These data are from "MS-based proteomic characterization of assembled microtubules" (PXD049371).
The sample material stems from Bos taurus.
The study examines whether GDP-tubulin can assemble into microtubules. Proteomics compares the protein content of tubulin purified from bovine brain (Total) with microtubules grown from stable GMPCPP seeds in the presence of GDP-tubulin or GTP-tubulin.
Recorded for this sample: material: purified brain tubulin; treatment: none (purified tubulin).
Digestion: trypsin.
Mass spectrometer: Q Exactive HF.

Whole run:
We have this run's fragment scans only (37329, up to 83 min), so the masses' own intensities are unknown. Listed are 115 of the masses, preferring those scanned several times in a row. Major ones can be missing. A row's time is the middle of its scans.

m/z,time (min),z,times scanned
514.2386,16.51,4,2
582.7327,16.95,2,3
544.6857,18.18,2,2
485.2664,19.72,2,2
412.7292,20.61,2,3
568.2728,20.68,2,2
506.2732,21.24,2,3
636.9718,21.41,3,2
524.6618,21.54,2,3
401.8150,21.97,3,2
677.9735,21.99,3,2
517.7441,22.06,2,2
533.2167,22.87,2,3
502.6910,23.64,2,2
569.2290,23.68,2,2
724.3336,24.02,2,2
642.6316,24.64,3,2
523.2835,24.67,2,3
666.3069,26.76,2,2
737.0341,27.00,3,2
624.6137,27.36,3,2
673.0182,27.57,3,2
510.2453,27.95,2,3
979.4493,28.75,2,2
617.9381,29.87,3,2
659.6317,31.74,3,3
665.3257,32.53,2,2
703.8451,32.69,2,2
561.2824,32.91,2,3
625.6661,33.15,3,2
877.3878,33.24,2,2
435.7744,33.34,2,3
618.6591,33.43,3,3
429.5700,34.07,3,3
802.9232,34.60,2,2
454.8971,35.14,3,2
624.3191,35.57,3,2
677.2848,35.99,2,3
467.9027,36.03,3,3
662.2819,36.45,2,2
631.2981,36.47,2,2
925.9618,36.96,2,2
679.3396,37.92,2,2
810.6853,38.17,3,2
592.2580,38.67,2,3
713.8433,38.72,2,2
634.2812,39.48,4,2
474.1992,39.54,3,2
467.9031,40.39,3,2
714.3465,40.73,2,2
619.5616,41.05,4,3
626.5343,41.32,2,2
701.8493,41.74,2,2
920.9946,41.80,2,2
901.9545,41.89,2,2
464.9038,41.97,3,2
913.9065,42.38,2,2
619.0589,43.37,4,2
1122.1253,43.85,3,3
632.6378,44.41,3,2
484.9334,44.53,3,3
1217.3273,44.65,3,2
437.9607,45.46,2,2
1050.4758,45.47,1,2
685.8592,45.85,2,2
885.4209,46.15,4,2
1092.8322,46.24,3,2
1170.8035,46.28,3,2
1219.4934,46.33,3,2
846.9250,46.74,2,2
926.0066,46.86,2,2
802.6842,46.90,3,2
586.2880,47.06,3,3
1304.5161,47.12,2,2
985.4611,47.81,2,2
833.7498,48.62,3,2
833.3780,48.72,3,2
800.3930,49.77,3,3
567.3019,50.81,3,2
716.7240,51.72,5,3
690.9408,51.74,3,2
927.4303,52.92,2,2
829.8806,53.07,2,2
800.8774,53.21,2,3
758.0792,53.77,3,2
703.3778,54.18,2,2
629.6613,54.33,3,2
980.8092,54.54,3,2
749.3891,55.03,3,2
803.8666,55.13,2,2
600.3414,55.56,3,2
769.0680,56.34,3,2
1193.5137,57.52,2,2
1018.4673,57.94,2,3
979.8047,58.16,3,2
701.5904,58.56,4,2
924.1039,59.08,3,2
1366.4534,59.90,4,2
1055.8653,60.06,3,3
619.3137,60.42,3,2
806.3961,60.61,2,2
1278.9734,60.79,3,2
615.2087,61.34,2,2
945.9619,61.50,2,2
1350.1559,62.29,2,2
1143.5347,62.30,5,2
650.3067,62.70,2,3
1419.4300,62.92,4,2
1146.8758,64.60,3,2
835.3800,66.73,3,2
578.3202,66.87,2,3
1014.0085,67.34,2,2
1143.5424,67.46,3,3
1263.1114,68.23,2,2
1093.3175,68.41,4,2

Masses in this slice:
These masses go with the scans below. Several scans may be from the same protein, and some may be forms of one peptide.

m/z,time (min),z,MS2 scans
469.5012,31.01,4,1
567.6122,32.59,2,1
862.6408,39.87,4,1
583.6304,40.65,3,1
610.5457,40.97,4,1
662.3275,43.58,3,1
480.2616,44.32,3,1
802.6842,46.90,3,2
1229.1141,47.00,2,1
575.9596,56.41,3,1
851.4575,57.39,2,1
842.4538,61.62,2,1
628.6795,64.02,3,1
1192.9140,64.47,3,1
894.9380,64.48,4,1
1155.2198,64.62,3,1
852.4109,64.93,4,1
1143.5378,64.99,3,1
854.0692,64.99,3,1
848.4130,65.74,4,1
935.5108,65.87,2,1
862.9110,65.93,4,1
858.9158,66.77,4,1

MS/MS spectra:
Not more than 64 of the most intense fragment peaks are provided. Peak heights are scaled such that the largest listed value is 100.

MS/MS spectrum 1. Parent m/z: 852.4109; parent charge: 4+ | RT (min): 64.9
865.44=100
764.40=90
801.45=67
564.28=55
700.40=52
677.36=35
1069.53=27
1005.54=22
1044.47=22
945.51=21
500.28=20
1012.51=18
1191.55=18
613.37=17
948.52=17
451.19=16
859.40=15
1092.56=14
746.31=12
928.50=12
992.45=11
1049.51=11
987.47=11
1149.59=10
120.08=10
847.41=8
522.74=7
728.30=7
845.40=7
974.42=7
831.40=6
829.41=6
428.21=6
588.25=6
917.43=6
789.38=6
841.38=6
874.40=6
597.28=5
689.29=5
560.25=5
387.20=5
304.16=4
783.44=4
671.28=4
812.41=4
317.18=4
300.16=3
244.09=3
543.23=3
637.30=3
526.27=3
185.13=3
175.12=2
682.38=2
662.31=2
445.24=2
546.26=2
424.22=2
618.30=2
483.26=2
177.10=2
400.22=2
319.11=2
Best match: LADQC(+57.02)TGLQGFLVFHSFGGGTGSGFTSLLM(+15.99)ER (high)
Protein: Tubulin alpha-1B chain (P81947) (or a close relative)
Peak identities:
mz,ion
865.44,y7
764.40,y6
801.45,y7-CH4SO
564.28,y4
700.40,y6-CH4SO
677.36,y5
1069.53,y9
1005.54,y9-CH4SO
1044.47,b10
500.28,y4-CH4SO
1012.51,y8
1191.55,b11
613.37,y5-CH4SO
948.52,y8-CH4SO
451.19,y3
859.40,b8
1092.56,y10-CH4SO
746.31,b7
1149.59,y11-CH4SO
120.08,immonium F
728.30,b7-H2O
831.40,a8
428.21,b4
588.25,b5
841.38,b8-H2O
689.29,b6
560.25,a5
387.20,y3-CH4SO
304.16,y2
671.28,b6-H2O
300.16,b3
244.09,DQ internal
526.27,y9-H2O++
185.13,b2
175.12,y1
424.22,y7-H2O++
400.22,a4
319.11,C(+57.02)TG internal

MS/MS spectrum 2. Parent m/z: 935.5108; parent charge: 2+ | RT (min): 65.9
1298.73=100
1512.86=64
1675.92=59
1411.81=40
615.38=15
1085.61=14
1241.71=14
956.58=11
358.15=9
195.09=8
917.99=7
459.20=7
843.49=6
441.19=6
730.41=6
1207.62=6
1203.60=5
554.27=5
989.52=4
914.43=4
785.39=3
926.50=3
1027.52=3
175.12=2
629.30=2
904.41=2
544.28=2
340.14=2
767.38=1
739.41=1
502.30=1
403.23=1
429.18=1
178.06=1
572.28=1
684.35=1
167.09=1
Best match: GHYTIGK(+27.99)EIIDLVLDR (low); GHYTIGK(+27.99)ELIDLVLDR (low)
The I/L forms fit the peaks equally well.
Protein: Tubulin alpha-1B chain (P81947) (or a close relative)
Peak identities, taking the likeliest candidate:
mz,ion
1298.73,y11
1512.86,y13
1675.92,y14
1411.81,y12
615.38,y5
1085.61,y9
1241.71,y10
956.58,y8
358.15,b3
195.09,b2
459.20,b4
843.49,y7
441.19,b4-H2O
730.41,y6
554.27,b5-H2O
914.43,b8
785.39,b7
926.50,parent-H2O++
1027.52,b9
175.12,y1
629.30,b6
544.28,a5
340.14,b3-H2O
767.38,b7-H2O
502.30,y4
403.23,y3
572.28,b5
167.09,a2

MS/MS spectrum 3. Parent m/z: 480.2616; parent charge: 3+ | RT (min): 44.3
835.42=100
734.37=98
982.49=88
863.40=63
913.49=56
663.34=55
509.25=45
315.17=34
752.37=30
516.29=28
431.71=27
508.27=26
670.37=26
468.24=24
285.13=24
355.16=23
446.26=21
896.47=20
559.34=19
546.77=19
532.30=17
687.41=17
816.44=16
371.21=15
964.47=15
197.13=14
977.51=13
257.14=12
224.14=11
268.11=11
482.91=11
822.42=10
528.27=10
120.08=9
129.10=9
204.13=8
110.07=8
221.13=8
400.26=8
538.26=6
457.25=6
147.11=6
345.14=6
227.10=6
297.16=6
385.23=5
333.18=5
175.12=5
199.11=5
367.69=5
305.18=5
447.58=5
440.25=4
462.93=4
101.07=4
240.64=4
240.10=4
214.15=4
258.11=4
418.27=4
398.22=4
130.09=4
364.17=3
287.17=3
Best match: QLFHPEQLIT(+27.99)GK (fairly high)
Protein: Tubulin alpha-1B chain (P81947) (or a close relative)
Peak identities:
mz,ion
734.37,b6-H2O
863.40,b7-NH3
913.49,y8
509.25,b4-NH3
315.17,y3-H2O
752.37,b6
431.71,b7-H2O++
508.27,b4-H2O
670.37,y6-NH3
468.24,PEQL internal
285.13,FH internal
355.16,PEQ internal
446.26,y4
896.47,y8-NH3
559.34,y5
687.41,y6
816.44,y7
371.21,b3-H2O
257.14,FH-CO internal
224.14,b2-H2O
120.08,immonium F
129.10,y1-H2O
204.13,y2
110.07,immonium H
457.25,y8++
147.11,y1
227.10,PE internal
333.18,y3
199.11,PE-CO internal
367.69,b6-H2O++
101.07,a1
240.10,EQ-H2O internal
214.15,a2
258.11,EQ internal
398.22,LFH internal
130.09,y1-NH3

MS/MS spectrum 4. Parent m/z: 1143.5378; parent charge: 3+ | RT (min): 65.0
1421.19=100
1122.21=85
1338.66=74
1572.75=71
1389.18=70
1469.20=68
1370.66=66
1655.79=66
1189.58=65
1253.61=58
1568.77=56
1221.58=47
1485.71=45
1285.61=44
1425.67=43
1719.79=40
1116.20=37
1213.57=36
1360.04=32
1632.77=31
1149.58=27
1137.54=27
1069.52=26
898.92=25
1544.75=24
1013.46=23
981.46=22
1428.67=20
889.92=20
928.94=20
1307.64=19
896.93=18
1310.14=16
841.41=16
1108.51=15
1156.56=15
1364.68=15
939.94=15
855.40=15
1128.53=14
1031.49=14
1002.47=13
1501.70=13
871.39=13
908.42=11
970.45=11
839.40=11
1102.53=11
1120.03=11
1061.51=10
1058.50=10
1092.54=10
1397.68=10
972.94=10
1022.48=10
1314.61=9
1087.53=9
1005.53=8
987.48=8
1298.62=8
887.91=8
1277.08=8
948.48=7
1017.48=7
Best match: unknown

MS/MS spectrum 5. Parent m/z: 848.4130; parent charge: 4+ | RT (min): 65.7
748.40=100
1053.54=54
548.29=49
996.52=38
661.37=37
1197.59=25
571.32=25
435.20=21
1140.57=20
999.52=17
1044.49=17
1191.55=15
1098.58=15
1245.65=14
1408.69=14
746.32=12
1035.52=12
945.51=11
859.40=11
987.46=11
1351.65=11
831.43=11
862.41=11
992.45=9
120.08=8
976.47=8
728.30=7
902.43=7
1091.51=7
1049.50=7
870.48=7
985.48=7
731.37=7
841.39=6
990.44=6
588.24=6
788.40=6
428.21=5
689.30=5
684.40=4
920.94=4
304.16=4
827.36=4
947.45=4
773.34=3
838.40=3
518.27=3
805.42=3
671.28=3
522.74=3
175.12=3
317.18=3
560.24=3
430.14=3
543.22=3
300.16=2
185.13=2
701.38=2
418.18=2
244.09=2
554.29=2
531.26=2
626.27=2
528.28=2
Relative to scan 1, the neutral mass is about 15.99 Da lighter. Recurring here: that scan's b5, b6, b7, b8, b10, b11, y1 and y2. Shifted by that mass: scan 1's y3 to 435.20, y4 to 548.29, y5 to 661.37, y6 to 748.40, y8 to 996.52.
Best match: LADQC(+57.02)TGLQGFLVFHSFGGGTGSGFTSLLMER (high)
Protein: Tubulin alpha-1B chain (P81947) (or a close relative)
Peak identities:
mz,ion
748.40,y6
1053.54,y9
548.29,y4
996.52,y8
661.37,y5
1197.59,y11
435.20,y3
1140.57,y10
1044.49,b10
1191.55,b11
746.32,b7
1035.52,y9-H2O
859.40,b8
987.46,b9
120.08,immonium F
728.30,b7-H2O
731.37,y6-NH3
841.39,b8-H2O
588.24,b5
428.21,b4
689.30,b6
920.94,y18++
304.16,y2
518.27,y9-H2O++
671.28,b6-H2O
175.12,y1
300.16,b3
185.13,b2
418.18,y3-NH3
244.09,DQ internal
531.26,y4-NH3

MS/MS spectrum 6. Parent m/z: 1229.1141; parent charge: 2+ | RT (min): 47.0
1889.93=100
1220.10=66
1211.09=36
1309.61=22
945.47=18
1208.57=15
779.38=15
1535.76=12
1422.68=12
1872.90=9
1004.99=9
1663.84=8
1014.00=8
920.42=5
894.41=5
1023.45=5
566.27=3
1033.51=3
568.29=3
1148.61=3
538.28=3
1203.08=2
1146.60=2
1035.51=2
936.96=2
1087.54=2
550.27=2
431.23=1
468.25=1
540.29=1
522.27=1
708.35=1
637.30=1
Best match: (+42.01)-QLFHPEQLITGKEDAANNYAR (medium)
Protein: Tubulin alpha-1B chain (P81947) (or a close relative), if the peptide is right
Peak identities:
mz,ion
1889.93,y17
1220.10,parent-H2O++
1309.61,y12
945.47,y17++
1208.57,y11
779.38,y7
1535.76,y14
1422.68,y13
1872.90,y17-NH3
1004.99,y18-H2O++
1663.84,y15
1014.00,y18++
894.41,y8
1023.45,y9
568.29,b4
1148.61,b9
1035.51,b8
936.96,y17-NH3++
1087.54,y19++
550.27,b4-H2O
431.23,b3
468.25,PEQL internal
540.29,a4
708.35,y6
637.30,y5

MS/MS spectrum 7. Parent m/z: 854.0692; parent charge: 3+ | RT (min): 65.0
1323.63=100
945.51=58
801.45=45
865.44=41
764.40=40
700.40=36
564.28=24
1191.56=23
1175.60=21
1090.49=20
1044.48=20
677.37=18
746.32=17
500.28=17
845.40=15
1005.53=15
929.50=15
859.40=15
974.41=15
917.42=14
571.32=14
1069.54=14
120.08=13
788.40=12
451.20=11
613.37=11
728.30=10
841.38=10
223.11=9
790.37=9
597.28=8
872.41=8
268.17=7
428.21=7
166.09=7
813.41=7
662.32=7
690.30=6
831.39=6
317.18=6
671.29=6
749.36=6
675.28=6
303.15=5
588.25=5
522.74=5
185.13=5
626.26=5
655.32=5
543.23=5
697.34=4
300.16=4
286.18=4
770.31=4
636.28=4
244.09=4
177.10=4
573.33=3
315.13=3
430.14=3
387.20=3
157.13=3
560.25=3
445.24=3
Relative to scan 5, the neutral mass is about 830.44 Da lighter. Recurring here: that scan's b2, b3, b4, b5, b8 and b10. Moved by the same mass: that scan's y8 to 166.09 (y1 here), y9 to 223.11 (y2 here).
Best match: LADQC(+57.02)TGLQGFLVFHSFGGGTGSGF (fairly high)
Protein: Tubulin alpha-1B chain (P81947) (or a close relative)
Peak identities:
mz,ion
1044.48,b10
859.40,b8
120.08,immonium F
728.30,b7-H2O
841.38,b8-H2O
223.11,y2
428.21,b4
166.09,y1
588.25,b5
185.13,b2
300.16,b3
157.13,a2
560.25,a5

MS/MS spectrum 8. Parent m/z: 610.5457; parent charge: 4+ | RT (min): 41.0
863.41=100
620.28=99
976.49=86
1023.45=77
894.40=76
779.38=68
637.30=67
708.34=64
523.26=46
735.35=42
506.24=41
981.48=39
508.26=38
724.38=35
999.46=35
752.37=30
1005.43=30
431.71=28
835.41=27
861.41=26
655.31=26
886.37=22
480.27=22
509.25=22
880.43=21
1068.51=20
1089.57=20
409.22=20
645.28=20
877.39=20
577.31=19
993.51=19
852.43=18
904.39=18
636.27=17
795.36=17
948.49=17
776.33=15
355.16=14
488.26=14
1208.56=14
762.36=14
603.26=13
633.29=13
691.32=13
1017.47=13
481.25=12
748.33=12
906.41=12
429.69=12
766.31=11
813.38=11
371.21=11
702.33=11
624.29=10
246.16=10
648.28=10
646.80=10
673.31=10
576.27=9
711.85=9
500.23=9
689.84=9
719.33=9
Best match: QLFHPEQLITGKEDAANNYAR with an aluminium ion in place of three protons (+23.958 Da) (unlocalised) (fairly high)
Protein: Tubulin alpha-1B chain (P81947) (or a close relative)
Peak identities:
mz,ion
620.28,y5-NH3
1023.45,y9
894.40,y8
779.38,y7
637.30,y5
708.34,y6
523.26,y4
506.24,y4-NH3
508.26,b4-H2O
999.46,b8-H2O
1005.43,y9-H2O
655.31,y12++
886.37,b7-H2O
409.22,y3
877.39,y8-NH3
904.39,b7
776.33,b6
1208.56,y11
762.36,y7-NH3
691.32,y6-NH3
1017.47,b8
748.33,a6
371.21,b3-H2O
246.16,y2
646.80,y12-NH3++
576.27,y10++
711.85,y13++
500.23,b8-H2O++

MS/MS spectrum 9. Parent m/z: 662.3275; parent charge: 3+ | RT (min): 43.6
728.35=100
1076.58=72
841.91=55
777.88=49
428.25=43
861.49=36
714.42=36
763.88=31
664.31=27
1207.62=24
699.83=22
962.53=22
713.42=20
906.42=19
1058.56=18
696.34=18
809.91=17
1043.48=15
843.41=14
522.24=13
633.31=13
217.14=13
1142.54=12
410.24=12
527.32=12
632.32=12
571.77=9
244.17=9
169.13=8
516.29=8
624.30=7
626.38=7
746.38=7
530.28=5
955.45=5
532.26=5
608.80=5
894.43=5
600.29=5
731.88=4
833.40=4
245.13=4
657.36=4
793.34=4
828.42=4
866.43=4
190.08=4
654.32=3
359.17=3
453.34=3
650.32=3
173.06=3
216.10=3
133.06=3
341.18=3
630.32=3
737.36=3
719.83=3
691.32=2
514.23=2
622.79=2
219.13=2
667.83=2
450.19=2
Best match: M(+15.99)REC(+57.02)ISIHVGQAGVQIGN (high)
Protein: Tubulin alpha-1B chain (P81947) (or a close relative)
Peak identities:
mz,ion
728.35,b13++
841.91,b15++
777.88,b14++
664.31,b11++
699.83,b12++
906.42,b7
1043.48,b8
522.24,b8++
1142.54,b9
571.77,b9++
600.29,b10++
833.40,b15-NH3++
190.08,y2
173.06,y2-NH3
133.06,y1
719.83,b13-NH3++
691.32,b12-NH3++

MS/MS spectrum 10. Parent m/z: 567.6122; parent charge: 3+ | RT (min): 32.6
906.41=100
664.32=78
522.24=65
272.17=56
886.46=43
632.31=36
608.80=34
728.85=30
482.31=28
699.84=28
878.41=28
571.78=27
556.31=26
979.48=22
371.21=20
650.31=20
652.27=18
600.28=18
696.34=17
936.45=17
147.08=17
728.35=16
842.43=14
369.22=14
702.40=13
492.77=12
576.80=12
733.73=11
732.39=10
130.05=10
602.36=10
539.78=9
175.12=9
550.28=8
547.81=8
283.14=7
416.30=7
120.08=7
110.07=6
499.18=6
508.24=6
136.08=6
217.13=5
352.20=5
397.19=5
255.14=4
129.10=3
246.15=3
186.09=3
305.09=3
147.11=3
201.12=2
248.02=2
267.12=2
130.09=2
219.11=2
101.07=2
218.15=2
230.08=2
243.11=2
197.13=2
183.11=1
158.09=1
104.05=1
Relative to scan 9, the neutral mass is about 284.15 Da lighter. Recurring here: that scan's b7, b8++, b9++, b10++, b11++, b12++ and b13++.
Best match: M(+15.99)REC(+57.02)ISIHVGQAGVQ (high)
Protein: Tubulin alpha-1B chain (P81947) (or a close relative)
Peak identities:
mz,ion
906.41,b7
664.32,b11++
522.24,b8++
699.84,b12++
571.78,b9++
979.48,b8-CH4SO
600.28,b10++
147.08,y1
728.35,b13++
130.05,y1-NH3
110.07,immonium H
101.07,immonium Q
104.05,immonium M

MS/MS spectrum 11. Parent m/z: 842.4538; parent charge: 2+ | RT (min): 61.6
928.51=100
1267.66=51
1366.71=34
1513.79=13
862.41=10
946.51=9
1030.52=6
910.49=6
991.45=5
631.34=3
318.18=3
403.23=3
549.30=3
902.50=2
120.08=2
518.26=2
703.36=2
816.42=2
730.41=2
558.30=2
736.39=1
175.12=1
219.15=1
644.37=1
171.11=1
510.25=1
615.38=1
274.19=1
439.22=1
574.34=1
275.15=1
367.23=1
Best match: AVFVD(-18.01)LEPTVIDEVR (low); AVFVDLE(-18.01)PTVIDEVR (very low)
The doubt is over which residue is modified.
Protein: Tubulin alpha-1B chain (P81947) (or a close relative)
Peak identities, taking the likeliest candidate:
mz,ion
928.51,y8
1267.66,y11
1366.71,y12
1513.79,y13
910.49,y8-H2O
631.34,y5
318.18,b3
403.23,y3
120.08,immonium F
518.26,y4
730.41,y6
175.12,y1
171.11,b2
274.19,y2
439.22,VD(-18.01)LE internal

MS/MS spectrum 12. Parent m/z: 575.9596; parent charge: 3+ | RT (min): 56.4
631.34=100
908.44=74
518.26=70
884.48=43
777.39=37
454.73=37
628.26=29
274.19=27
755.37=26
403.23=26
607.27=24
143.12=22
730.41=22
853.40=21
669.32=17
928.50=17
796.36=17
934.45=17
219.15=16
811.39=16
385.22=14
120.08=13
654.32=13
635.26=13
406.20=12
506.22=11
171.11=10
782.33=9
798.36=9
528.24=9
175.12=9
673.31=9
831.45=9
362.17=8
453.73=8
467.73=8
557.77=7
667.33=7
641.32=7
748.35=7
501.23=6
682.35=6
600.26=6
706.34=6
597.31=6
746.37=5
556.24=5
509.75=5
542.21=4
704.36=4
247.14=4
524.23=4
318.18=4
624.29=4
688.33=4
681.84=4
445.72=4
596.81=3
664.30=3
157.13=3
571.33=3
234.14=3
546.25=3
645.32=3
Best match: AVFVDLEPTVIDEVR with an aluminium ion in place of three protons (+23.958 Da) (unlocalised) (fairly high)
Protein: Tubulin alpha-1B chain (P81947) (or a close relative)
Peak identities:
mz,ion
631.34,y5
518.26,y4
274.19,y2
403.23,y3
143.12,a2
730.41,y6
669.32,b6
928.50,y8
219.15,VF-CO internal
385.22,y3-H2O
120.08,immonium F
171.11,b2
798.36,b7
528.24,a5
175.12,y1
831.45,y7
641.32,a6
501.23,y4-NH3
556.24,b5
247.14,VF internal
318.18,b3

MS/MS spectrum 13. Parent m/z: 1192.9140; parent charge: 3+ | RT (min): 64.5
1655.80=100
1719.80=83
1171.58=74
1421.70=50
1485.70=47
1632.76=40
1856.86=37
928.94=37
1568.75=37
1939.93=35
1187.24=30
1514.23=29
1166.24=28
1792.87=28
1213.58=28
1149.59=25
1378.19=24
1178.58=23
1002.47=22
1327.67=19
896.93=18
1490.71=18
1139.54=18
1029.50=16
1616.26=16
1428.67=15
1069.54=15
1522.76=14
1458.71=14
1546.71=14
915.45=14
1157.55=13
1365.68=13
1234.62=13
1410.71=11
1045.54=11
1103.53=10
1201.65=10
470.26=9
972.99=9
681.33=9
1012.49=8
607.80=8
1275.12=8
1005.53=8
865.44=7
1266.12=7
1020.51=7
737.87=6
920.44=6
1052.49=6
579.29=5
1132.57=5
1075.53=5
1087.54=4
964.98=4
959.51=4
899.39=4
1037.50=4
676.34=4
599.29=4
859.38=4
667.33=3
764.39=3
Compared with scan 1, this peptide measures about 170.11 Da heavier. Shared peaks include scan 1's y6, y7 and y9. Moved by the same mass: scan 1's b3 to 470.26 (b4 here), b8 to 1029.50 (b9 here).
Best match: (+42.01)-KLADQC(+57.02)TGLQGFLVFHSFGGGTGSGFTSLLM(+15.99)ER (fairly high)
Protein: Tubulin alpha-1B chain (P81947) (or a close relative)
Peak identities:
mz,ion
1655.80,y17-CH4SO
1719.80,y17
1171.58,parent-CH4SO+++
1421.70,y15-CH4SO
1485.70,y15
1632.76,y16
1856.86,y18
928.94,y18++
1939.93,y19-CH4SO
1187.24,parent-NH3+++
1792.87,y18-CH4SO
1213.58,y11
1149.59,y11-CH4SO
1002.47,y19++
896.93,y18-CH4SO++
1139.54,b10-H2O
1029.50,b9
1428.67,y14
1069.54,y9
1157.55,b10
1103.53,b20++
470.26,b4
972.99,b17++
681.33,b12++
1012.49,b9-NH3
607.80,b11++
1005.53,y9-CH4SO
865.44,y7
1266.12,y24-NH3++
737.87,b13++
579.29,b10++
899.39,b8-NH3
1037.50,b18-H2O++
599.29,b11-NH3++
764.39,y6

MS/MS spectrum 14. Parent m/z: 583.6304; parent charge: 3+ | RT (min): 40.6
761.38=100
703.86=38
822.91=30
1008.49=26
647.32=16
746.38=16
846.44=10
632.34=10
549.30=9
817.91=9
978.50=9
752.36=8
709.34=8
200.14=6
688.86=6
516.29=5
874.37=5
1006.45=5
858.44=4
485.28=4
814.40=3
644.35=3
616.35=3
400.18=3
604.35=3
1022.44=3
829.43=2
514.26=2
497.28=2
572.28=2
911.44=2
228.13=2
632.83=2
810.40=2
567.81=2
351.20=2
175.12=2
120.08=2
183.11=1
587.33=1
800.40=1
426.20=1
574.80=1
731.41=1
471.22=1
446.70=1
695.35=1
Best match: NLDIERPTYMNLNR (high)
Protein: a variant or close relative of Tubulin alpha-1B chain (P81947)
Peak identities:
mz,ion
761.38,y12++
703.86,y11++
1008.49,y8
647.32,y5
817.91,y13++
752.36,y12-H2O++
200.14,a2
516.29,y4
514.26,DIER internal
911.44,y7
228.13,b2
810.40,y6
175.12,y1
695.35,y11-NH3++

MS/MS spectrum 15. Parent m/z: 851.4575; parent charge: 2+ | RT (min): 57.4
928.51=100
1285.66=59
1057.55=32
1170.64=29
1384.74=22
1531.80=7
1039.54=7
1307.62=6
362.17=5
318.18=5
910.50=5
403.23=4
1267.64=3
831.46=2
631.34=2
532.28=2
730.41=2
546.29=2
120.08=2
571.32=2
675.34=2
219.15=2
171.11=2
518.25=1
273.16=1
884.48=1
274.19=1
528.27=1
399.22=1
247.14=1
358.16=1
Against scan 12, this peptide measures about 23.96 Da lighter. Recurring here: that scan's b2, b3, y2, y3, y5, y6, y7 and y8. Moved by the same mass: scan 12's b5 to 532.28.
Best match: AVFVDLEPTVIDEVR (high)
Protein: Tubulin alpha-1B chain (P81947) (or a close relative)
Peak identities:
mz,ion
928.51,y8
1285.66,y11
1057.55,y9
1170.64,y10
1384.74,y12
1531.80,y13
1039.54,y9-H2O
362.17,FVD internal
318.18,b3
910.50,y8-H2O
403.23,y3
831.46,y7
631.34,y5
532.28,b5
730.41,y6
120.08,immonium F
219.15,VF-CO internal
171.11,b2
274.19,y2
247.14,VF internal
358.16,DLE internal

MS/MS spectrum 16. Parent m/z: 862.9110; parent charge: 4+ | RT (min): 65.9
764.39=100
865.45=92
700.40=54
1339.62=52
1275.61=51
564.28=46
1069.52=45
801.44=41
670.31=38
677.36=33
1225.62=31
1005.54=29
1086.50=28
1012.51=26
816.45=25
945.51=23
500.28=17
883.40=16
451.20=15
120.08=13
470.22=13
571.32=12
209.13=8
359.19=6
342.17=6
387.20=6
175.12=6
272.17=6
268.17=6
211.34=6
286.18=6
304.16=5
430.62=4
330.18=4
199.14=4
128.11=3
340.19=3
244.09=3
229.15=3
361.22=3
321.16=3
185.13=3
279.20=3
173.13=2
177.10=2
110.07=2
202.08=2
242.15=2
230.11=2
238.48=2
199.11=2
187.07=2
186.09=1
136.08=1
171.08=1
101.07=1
Best match: (+42.01)-LADQC(+57.02)TGLQGFLVFHSFGGGTGSGFTSLLM(+15.99)ER (very low)
Protein: Tubulin alpha-1B chain (P81947) (or a close relative), if the peptide is right
Peak identities:
mz,ion
764.39,y6
865.45,y7
700.40,y6-CH4SO
564.28,y4
1069.52,y9
801.44,y7-CH4SO
677.36,y5
1005.54,y9-CH4SO
1086.50,b10
1012.51,y8
500.28,y4-CH4SO
883.40,b8-H2O
451.20,y3
120.08,immonium F
470.22,b4
209.13,b2-H2O
342.17,b3
387.20,y3-CH4SO
175.12,y1
304.16,y2
330.18,y5-H2O++
199.14,a2
128.11,a1
244.09,DQ internal
110.07,immonium H
202.08,GSG internal
242.15,LQ internal
187.07,AD internal
186.09,QG internal
101.07,immonium Q

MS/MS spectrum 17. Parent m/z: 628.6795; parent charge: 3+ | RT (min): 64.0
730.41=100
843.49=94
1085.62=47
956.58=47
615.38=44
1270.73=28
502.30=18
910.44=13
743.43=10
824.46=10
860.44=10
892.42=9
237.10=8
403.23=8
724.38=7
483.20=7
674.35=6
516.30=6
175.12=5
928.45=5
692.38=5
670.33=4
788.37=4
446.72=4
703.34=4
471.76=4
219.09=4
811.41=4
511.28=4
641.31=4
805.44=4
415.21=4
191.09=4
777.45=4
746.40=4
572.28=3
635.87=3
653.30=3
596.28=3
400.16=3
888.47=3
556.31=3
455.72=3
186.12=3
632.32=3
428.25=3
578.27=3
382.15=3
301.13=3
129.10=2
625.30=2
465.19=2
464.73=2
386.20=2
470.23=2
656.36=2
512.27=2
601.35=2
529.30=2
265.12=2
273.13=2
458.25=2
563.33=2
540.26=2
Best match: (+42.01)-GHYTIGKEIIDLVLDR (low); (+42.01)-GHYTIGKELIDLVLDR (low)
The I/L forms fit the peaks equally well.
Protein: Tubulin alpha-1B chain (P81947) (or a close relative)
Peak identities, taking the likeliest candidate:
mz,ion
730.41,y6
843.49,y7
1085.62,y9
956.58,y8
615.38,y5
1270.73,y11
502.30,y4
910.44,b8-H2O
824.46,y14++
237.10,b2
403.23,y3
483.20,b4-H2O
175.12,y1
928.45,b8
219.09,b2-H2O
635.87,y11++
653.30,b6-H2O
400.16,b3
455.72,b8-H2O++
186.12,GK internal
428.25,IGKE internal
382.15,b3-H2O
301.13,HY internal
464.73,b8++
386.20,y3-NH3
512.27,b9-H2O++
265.12,YT internal

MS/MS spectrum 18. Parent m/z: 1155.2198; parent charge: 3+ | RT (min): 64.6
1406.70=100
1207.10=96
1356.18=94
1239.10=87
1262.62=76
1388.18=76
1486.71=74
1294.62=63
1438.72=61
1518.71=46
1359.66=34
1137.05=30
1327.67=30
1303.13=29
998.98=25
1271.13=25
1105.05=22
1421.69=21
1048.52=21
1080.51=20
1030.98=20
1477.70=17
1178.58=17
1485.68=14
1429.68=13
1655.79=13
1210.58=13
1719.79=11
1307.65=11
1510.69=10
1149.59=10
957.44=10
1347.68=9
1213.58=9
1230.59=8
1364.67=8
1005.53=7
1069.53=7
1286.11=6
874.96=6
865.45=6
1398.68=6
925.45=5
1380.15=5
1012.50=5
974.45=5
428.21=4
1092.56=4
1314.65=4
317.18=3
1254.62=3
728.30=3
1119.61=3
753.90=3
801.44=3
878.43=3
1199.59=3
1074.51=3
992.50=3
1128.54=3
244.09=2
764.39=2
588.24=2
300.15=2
Against scan 1, the neutral mass is about 57.02 Da heavier. Recurring here: that scan's b3, b4, b5, y6, y7, y8 and y9.
Best match: LADQC(+57.02)TGLQGFLVFH(+57.02)SFGGGTGSGFTSLLM(+15.99)ER (fairly high)
Protein: Tubulin alpha-1B chain (P81947) (or a close relative)
Peak identities:
mz,ion
1406.70,y27-CH4SO++
1207.10,y23-CH4SO++
1356.18,y26-CH4SO++
1239.10,y23++
1388.18,y26++
1486.71,y28-CH4SO++
1294.62,y24-NH3++
1438.72,y27++
1518.71,y28++
1359.66,y25++
1137.05,y21++
1327.67,y25-CH4SO++
1303.13,y24++
998.98,y19-CH4SO++
1271.13,y24-CH4SO++
1105.05,y21-CH4SO++
1421.69,y15-CH4SO
1048.52,y20-CH4SO++
1080.51,y20++
1030.98,y19++
1178.58,y22-CH4SO++
1485.68,y15
1429.68,y27-H2O++
1655.79,y17-CH4SO
1210.58,y22++
1719.79,y17
1307.65,y13-CH4SO
1149.59,y11-CH4SO
957.44,y18++
1213.58,y11
1230.59,y23-NH3++
1364.67,y14-CH4SO
1005.53,y9-CH4SO
1069.53,y9
865.45,y7
1012.50,y8
428.21,b4
1092.56,y10-CH4SO
1314.65,y12
728.30,b7-H2O
801.44,y7-CH4SO
1128.54,y21-NH3++
244.09,DQ internal
764.39,y6
588.24,b5
300.15,b3

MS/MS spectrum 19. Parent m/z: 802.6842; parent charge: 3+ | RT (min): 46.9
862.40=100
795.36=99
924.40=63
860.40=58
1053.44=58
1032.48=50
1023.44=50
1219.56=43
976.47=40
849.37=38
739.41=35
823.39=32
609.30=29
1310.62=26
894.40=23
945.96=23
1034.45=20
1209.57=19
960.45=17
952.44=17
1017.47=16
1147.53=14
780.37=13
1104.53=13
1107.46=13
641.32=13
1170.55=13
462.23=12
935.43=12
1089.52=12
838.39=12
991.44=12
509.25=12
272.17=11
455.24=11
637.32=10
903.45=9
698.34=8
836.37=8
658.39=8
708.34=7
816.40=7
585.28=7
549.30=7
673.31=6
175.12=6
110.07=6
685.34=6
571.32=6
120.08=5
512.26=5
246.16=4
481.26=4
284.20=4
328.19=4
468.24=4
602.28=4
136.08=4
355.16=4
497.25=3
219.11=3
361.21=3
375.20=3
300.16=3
Best match: AFVHWYVGEGMEEGEFC(+57.02)EAR picked at isotope +3 (medium)
Protein: a variant or close relative of Tubulin alpha-1B chain (P81947), if the peptide is right
Peak identities:
mz,ion
641.32,b5
1089.52,b9
455.24,b4
903.45,b7
175.12,y1
110.07,immonium H
120.08,immonium F
246.16,y2
136.08,immonium Y
219.11,b2
375.20,y3
300.16,b3-H2O

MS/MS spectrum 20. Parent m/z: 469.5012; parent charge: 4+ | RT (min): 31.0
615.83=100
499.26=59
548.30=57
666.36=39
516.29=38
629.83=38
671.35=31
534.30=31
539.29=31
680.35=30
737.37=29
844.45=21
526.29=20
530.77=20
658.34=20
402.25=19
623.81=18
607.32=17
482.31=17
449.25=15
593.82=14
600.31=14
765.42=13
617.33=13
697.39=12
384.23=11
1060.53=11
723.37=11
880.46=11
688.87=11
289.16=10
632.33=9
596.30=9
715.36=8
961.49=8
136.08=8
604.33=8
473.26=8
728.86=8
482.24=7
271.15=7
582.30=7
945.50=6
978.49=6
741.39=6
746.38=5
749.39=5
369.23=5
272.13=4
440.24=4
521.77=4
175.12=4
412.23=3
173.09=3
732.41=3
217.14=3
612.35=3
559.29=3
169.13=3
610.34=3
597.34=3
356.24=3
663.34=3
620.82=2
Best match: RNLDIERPTYTNLNR (high)
Protein: Tubulin alpha-1B chain (P81947) (or a close relative)
Peak identities:
mz,ion
499.26,b4
548.30,b9++
516.29,y4
629.83,b10++
671.35,b11-H2O++
539.29,b9-H2O++
680.35,b11++
737.37,b12++
402.25,y3
623.81,y10-NH3++
449.25,b7++
600.31,y5-NH3
617.33,y5
384.23,b3
723.37,b6-H2O
880.46,b7-NH3
688.87,y11++
289.16,y2
632.33,y10++
136.08,immonium Y
728.86,b12-NH3++
482.24,b4-NH3
271.15,b2
978.49,y8
741.39,b6
746.38,y12++
272.13,y2-NH3
440.24,b7-H2O++
175.12,y1
612.35,b5
559.29,y9-NH3++
356.24,a3
620.82,b10-H2O++

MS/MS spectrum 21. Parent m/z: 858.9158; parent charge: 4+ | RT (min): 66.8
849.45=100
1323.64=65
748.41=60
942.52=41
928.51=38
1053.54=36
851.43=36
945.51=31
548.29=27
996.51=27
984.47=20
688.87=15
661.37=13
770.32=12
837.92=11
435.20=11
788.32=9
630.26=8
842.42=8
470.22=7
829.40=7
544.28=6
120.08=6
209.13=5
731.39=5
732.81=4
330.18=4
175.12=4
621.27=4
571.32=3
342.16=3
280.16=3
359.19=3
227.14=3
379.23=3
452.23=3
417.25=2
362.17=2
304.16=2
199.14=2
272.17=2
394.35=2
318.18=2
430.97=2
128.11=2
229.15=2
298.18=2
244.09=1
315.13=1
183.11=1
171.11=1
Best match: (+42.01)-LADQC(+57.02)TGLQGFLVFHSFGGGTGSGFTSLLMER (low)
Protein: Tubulin alpha-1B chain (P81947) (or a close relative), if the peptide is right
Peak identities:
mz,ion
849.45,y7
748.41,y6
1053.54,y9
548.29,y4
996.51,y8
661.37,y5
770.32,b7-H2O
435.20,y3
788.32,b7
630.26,b5
470.22,b4
120.08,immonium F
209.13,b2-H2O
175.12,y1
342.16,b3
227.14,b2
417.25,GFLV internal
304.16,y2
199.14,a2
318.18,GFL internal
128.11,a1
244.09,DQ internal
315.13,ADQ internal
171.11,GL internal

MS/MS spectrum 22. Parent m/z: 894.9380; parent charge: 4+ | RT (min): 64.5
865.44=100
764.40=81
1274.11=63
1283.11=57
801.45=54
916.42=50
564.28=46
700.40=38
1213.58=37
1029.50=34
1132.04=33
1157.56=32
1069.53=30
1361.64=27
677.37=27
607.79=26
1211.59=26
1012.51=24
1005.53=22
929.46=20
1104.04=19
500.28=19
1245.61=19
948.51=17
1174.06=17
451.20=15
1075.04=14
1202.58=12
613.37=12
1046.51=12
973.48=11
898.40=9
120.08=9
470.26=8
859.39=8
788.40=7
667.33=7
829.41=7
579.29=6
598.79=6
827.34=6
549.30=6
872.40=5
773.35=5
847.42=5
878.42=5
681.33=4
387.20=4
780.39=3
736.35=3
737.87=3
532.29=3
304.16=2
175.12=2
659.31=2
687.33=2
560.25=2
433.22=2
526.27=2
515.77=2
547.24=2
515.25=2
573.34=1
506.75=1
Same neutral mass as scan 13, in a different charge state and at about the same time. The peaks in common include that scan's b10++, b11++, b12++, b13++, y6, y7, y9 and y11.
Best match: (+42.01)-KLADQC(+57.02)TGLQGFLVFHSFGGGTGSGFTSLLM(+15.99)ER (medium)
Protein: Tubulin alpha-1B chain (P81947) (or a close relative), if the peptide is right
Peak identities:
mz,ion
865.44,y7
764.40,y6
1274.11,b25-H2O++
1283.11,b25++
801.45,y7-CH4SO
916.42,b8
564.28,y4
700.40,y6-CH4SO
1213.58,y11
1029.50,b9
1132.04,b21++
1157.56,b10
1069.53,y9
1361.64,b12
677.37,y5
607.79,b11++
1012.51,y8
1005.53,y9-CH4SO
929.46,b16++
500.28,y4-CH4SO
1245.61,b24-H2O++
948.51,y8-CH4SO
1174.06,b22-NH3++
451.20,y3
1075.04,b19++
1202.58,b23-NH3++
613.37,y5-CH4SO
1046.51,b18++
898.40,b8-H2O
120.08,immonium F
470.26,b4
859.39,b7
788.40,y22+++
579.29,b10++
598.79,b11-H2O++
847.42,y7-H2O
681.33,b12++
737.87,b13++
304.16,y2
175.12,y1
433.22,y7++
526.27,y9-H2O++
506.75,b9-NH3++

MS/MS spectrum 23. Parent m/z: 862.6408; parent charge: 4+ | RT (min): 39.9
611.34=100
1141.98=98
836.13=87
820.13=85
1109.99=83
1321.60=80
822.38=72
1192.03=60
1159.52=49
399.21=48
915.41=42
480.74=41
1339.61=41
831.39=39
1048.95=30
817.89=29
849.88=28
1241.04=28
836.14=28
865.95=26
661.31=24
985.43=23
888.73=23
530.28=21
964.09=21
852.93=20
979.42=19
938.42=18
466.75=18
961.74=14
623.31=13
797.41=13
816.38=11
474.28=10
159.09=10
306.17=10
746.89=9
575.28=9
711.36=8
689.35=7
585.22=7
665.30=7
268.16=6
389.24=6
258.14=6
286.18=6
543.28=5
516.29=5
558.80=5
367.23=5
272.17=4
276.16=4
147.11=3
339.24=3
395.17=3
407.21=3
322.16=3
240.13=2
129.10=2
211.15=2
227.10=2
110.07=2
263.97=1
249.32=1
Best match: RAFVHWYVGEGM(+15.99)EEGEFC(+57.02)EAREDIAALEK picked at isotope +3 (fairly high)
Protein: a variant or close relative of Tubulin alpha-1B chain (P81947)
Peak identities:
mz,ion
611.34,b5
399.21,b6++
480.74,b7++
530.28,b8++
938.42,b16-H2O++
623.31,b10++
797.41,b6
474.28,b4
159.09,immonium W
306.17,b5++
389.24,y3
258.14,y2-H2O
558.80,b9++
276.16,y2
147.11,y1
129.10,y1-H2O
110.07,immonium H

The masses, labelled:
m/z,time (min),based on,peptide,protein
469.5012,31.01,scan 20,RNLDIERPTYTNLNR,Tubulin alpha-1B chain (P81947) (or a close relative)
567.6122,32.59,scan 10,M(+15.99)REC(+57.02)ISIHVGQAGVQ,Tubulin alpha-1B chain (P81947) (or a close relative)
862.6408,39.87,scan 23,RAFVHWYVGEGM(+15.99)EEGEFC(+57.02)EAREDIAALEK picked at isotope +3,a variant or close relative of Tubulin alpha-1B chain (P81947)
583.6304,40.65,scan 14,NLDIERPTYMNLNR,a variant or close relative of Tubulin alpha-1B chain (P81947)
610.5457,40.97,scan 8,"QLFHPEQLITGKEDAANNYAR plus an aluminium ion in place of three protons (+23.958 Da), site not determined",Tubulin alpha-1B chain (P81947) (or a close relative)
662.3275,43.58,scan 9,M(+15.99)REC(+57.02)ISIHVGQAGVQIGN,Tubulin alpha-1B chain (P81947) (or a close relative)
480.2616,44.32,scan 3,QLFHPEQLIT(+27.99)GK,Tubulin alpha-1B chain (P81947) (or a close relative)
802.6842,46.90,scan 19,AFVHWYVGEGMEEGEFC(+57.02)EAR picked at isotope +3 (uncertain),"a variant or close relative of Tubulin alpha-1B chain (P81947), if the peptide is right"
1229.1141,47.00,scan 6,(+42.01)-QLFHPEQLITGKEDAANNYAR (uncertain),"Tubulin alpha-1B chain (P81947) (or a close relative), if the peptide is right"
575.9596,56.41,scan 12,"AVFVDLEPTVIDEVR plus an aluminium ion in place of three protons (+23.958 Da), site not determined",Tubulin alpha-1B chain (P81947) (or a close relative)
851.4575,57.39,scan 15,AVFVDLEPTVIDEVR,Tubulin alpha-1B chain (P81947) (or a close relative)
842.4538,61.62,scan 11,AVFVD(-18.01)LEPTVIDEVR (site uncertain),Tubulin alpha-1B chain (P81947) (or a close relative)
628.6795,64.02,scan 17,(+42.01)-GHYTIGKEIIDLVLDR (I or L uncertain),Tubulin alpha-1B chain (P81947) (or a close relative)
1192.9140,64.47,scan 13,(+42.01)-KLADQC(+57.02)TGLQGFLVFHSFGGGTGSGFTSLLM(+15.99)ER,Tubulin alpha-1B chain (P81947) (or a close relative)
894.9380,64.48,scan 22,(+42.01)-KLADQC(+57.02)TGLQGFLVFHSFGGGTGSGFTSLLM(+15.99)ER (uncertain),"Tubulin alpha-1B chain (P81947) (or a close relative), if the peptide is right"
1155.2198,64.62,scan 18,LADQC(+57.02)TGLQGFLVFH(+57.02)SFGGGTGSGFTSLLM(+15.99)ER,Tubulin alpha-1B chain (P81947) (or a close relative)
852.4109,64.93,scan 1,LADQC(+57.02)TGLQGFLVFHSFGGGTGSGFTSLLM(+15.99)ER,Tubulin alpha-1B chain (P81947) (or a close relative)
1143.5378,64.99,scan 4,no label,-
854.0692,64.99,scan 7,LADQC(+57.02)TGLQGFLVFHSFGGGTGSGF,Tubulin alpha-1B chain (P81947) (or a close relative)
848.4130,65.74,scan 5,LADQC(+57.02)TGLQGFLVFHSFGGGTGSGFTSLLMER,Tubulin alpha-1B chain (P81947) (or a close relative)
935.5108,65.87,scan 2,GHYTIGK(+27.99)EIIDLVLDR (I or L uncertain),Tubulin alpha-1B chain (P81947) (or a close relative)
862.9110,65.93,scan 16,(+42.01)-LADQC(+57.02)TGLQGFLVFHSFGGGTGSGFTSLLM(+15.99)ER (only a guess),"Tubulin alpha-1B chain (P81947) (or a close relative), if the peptide is right"
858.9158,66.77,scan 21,(+42.01)-LADQC(+57.02)TGLQGFLVFHSFGGGTGSGFTSLLMER (only a guess),"Tubulin alpha-1B chain (P81947) (or a close relative), if the peptide is right"

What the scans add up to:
- Scans 1, 2, 3, 5, 7, 8, 9, 10, 11, 12, 13, 14, 15, 17, 18, 20 and 23: 12 peptides of Tubulin alpha-1B chain (P81947) or of its close relatives. Scans 6, 16, 19, 21 and 22 may belong here too.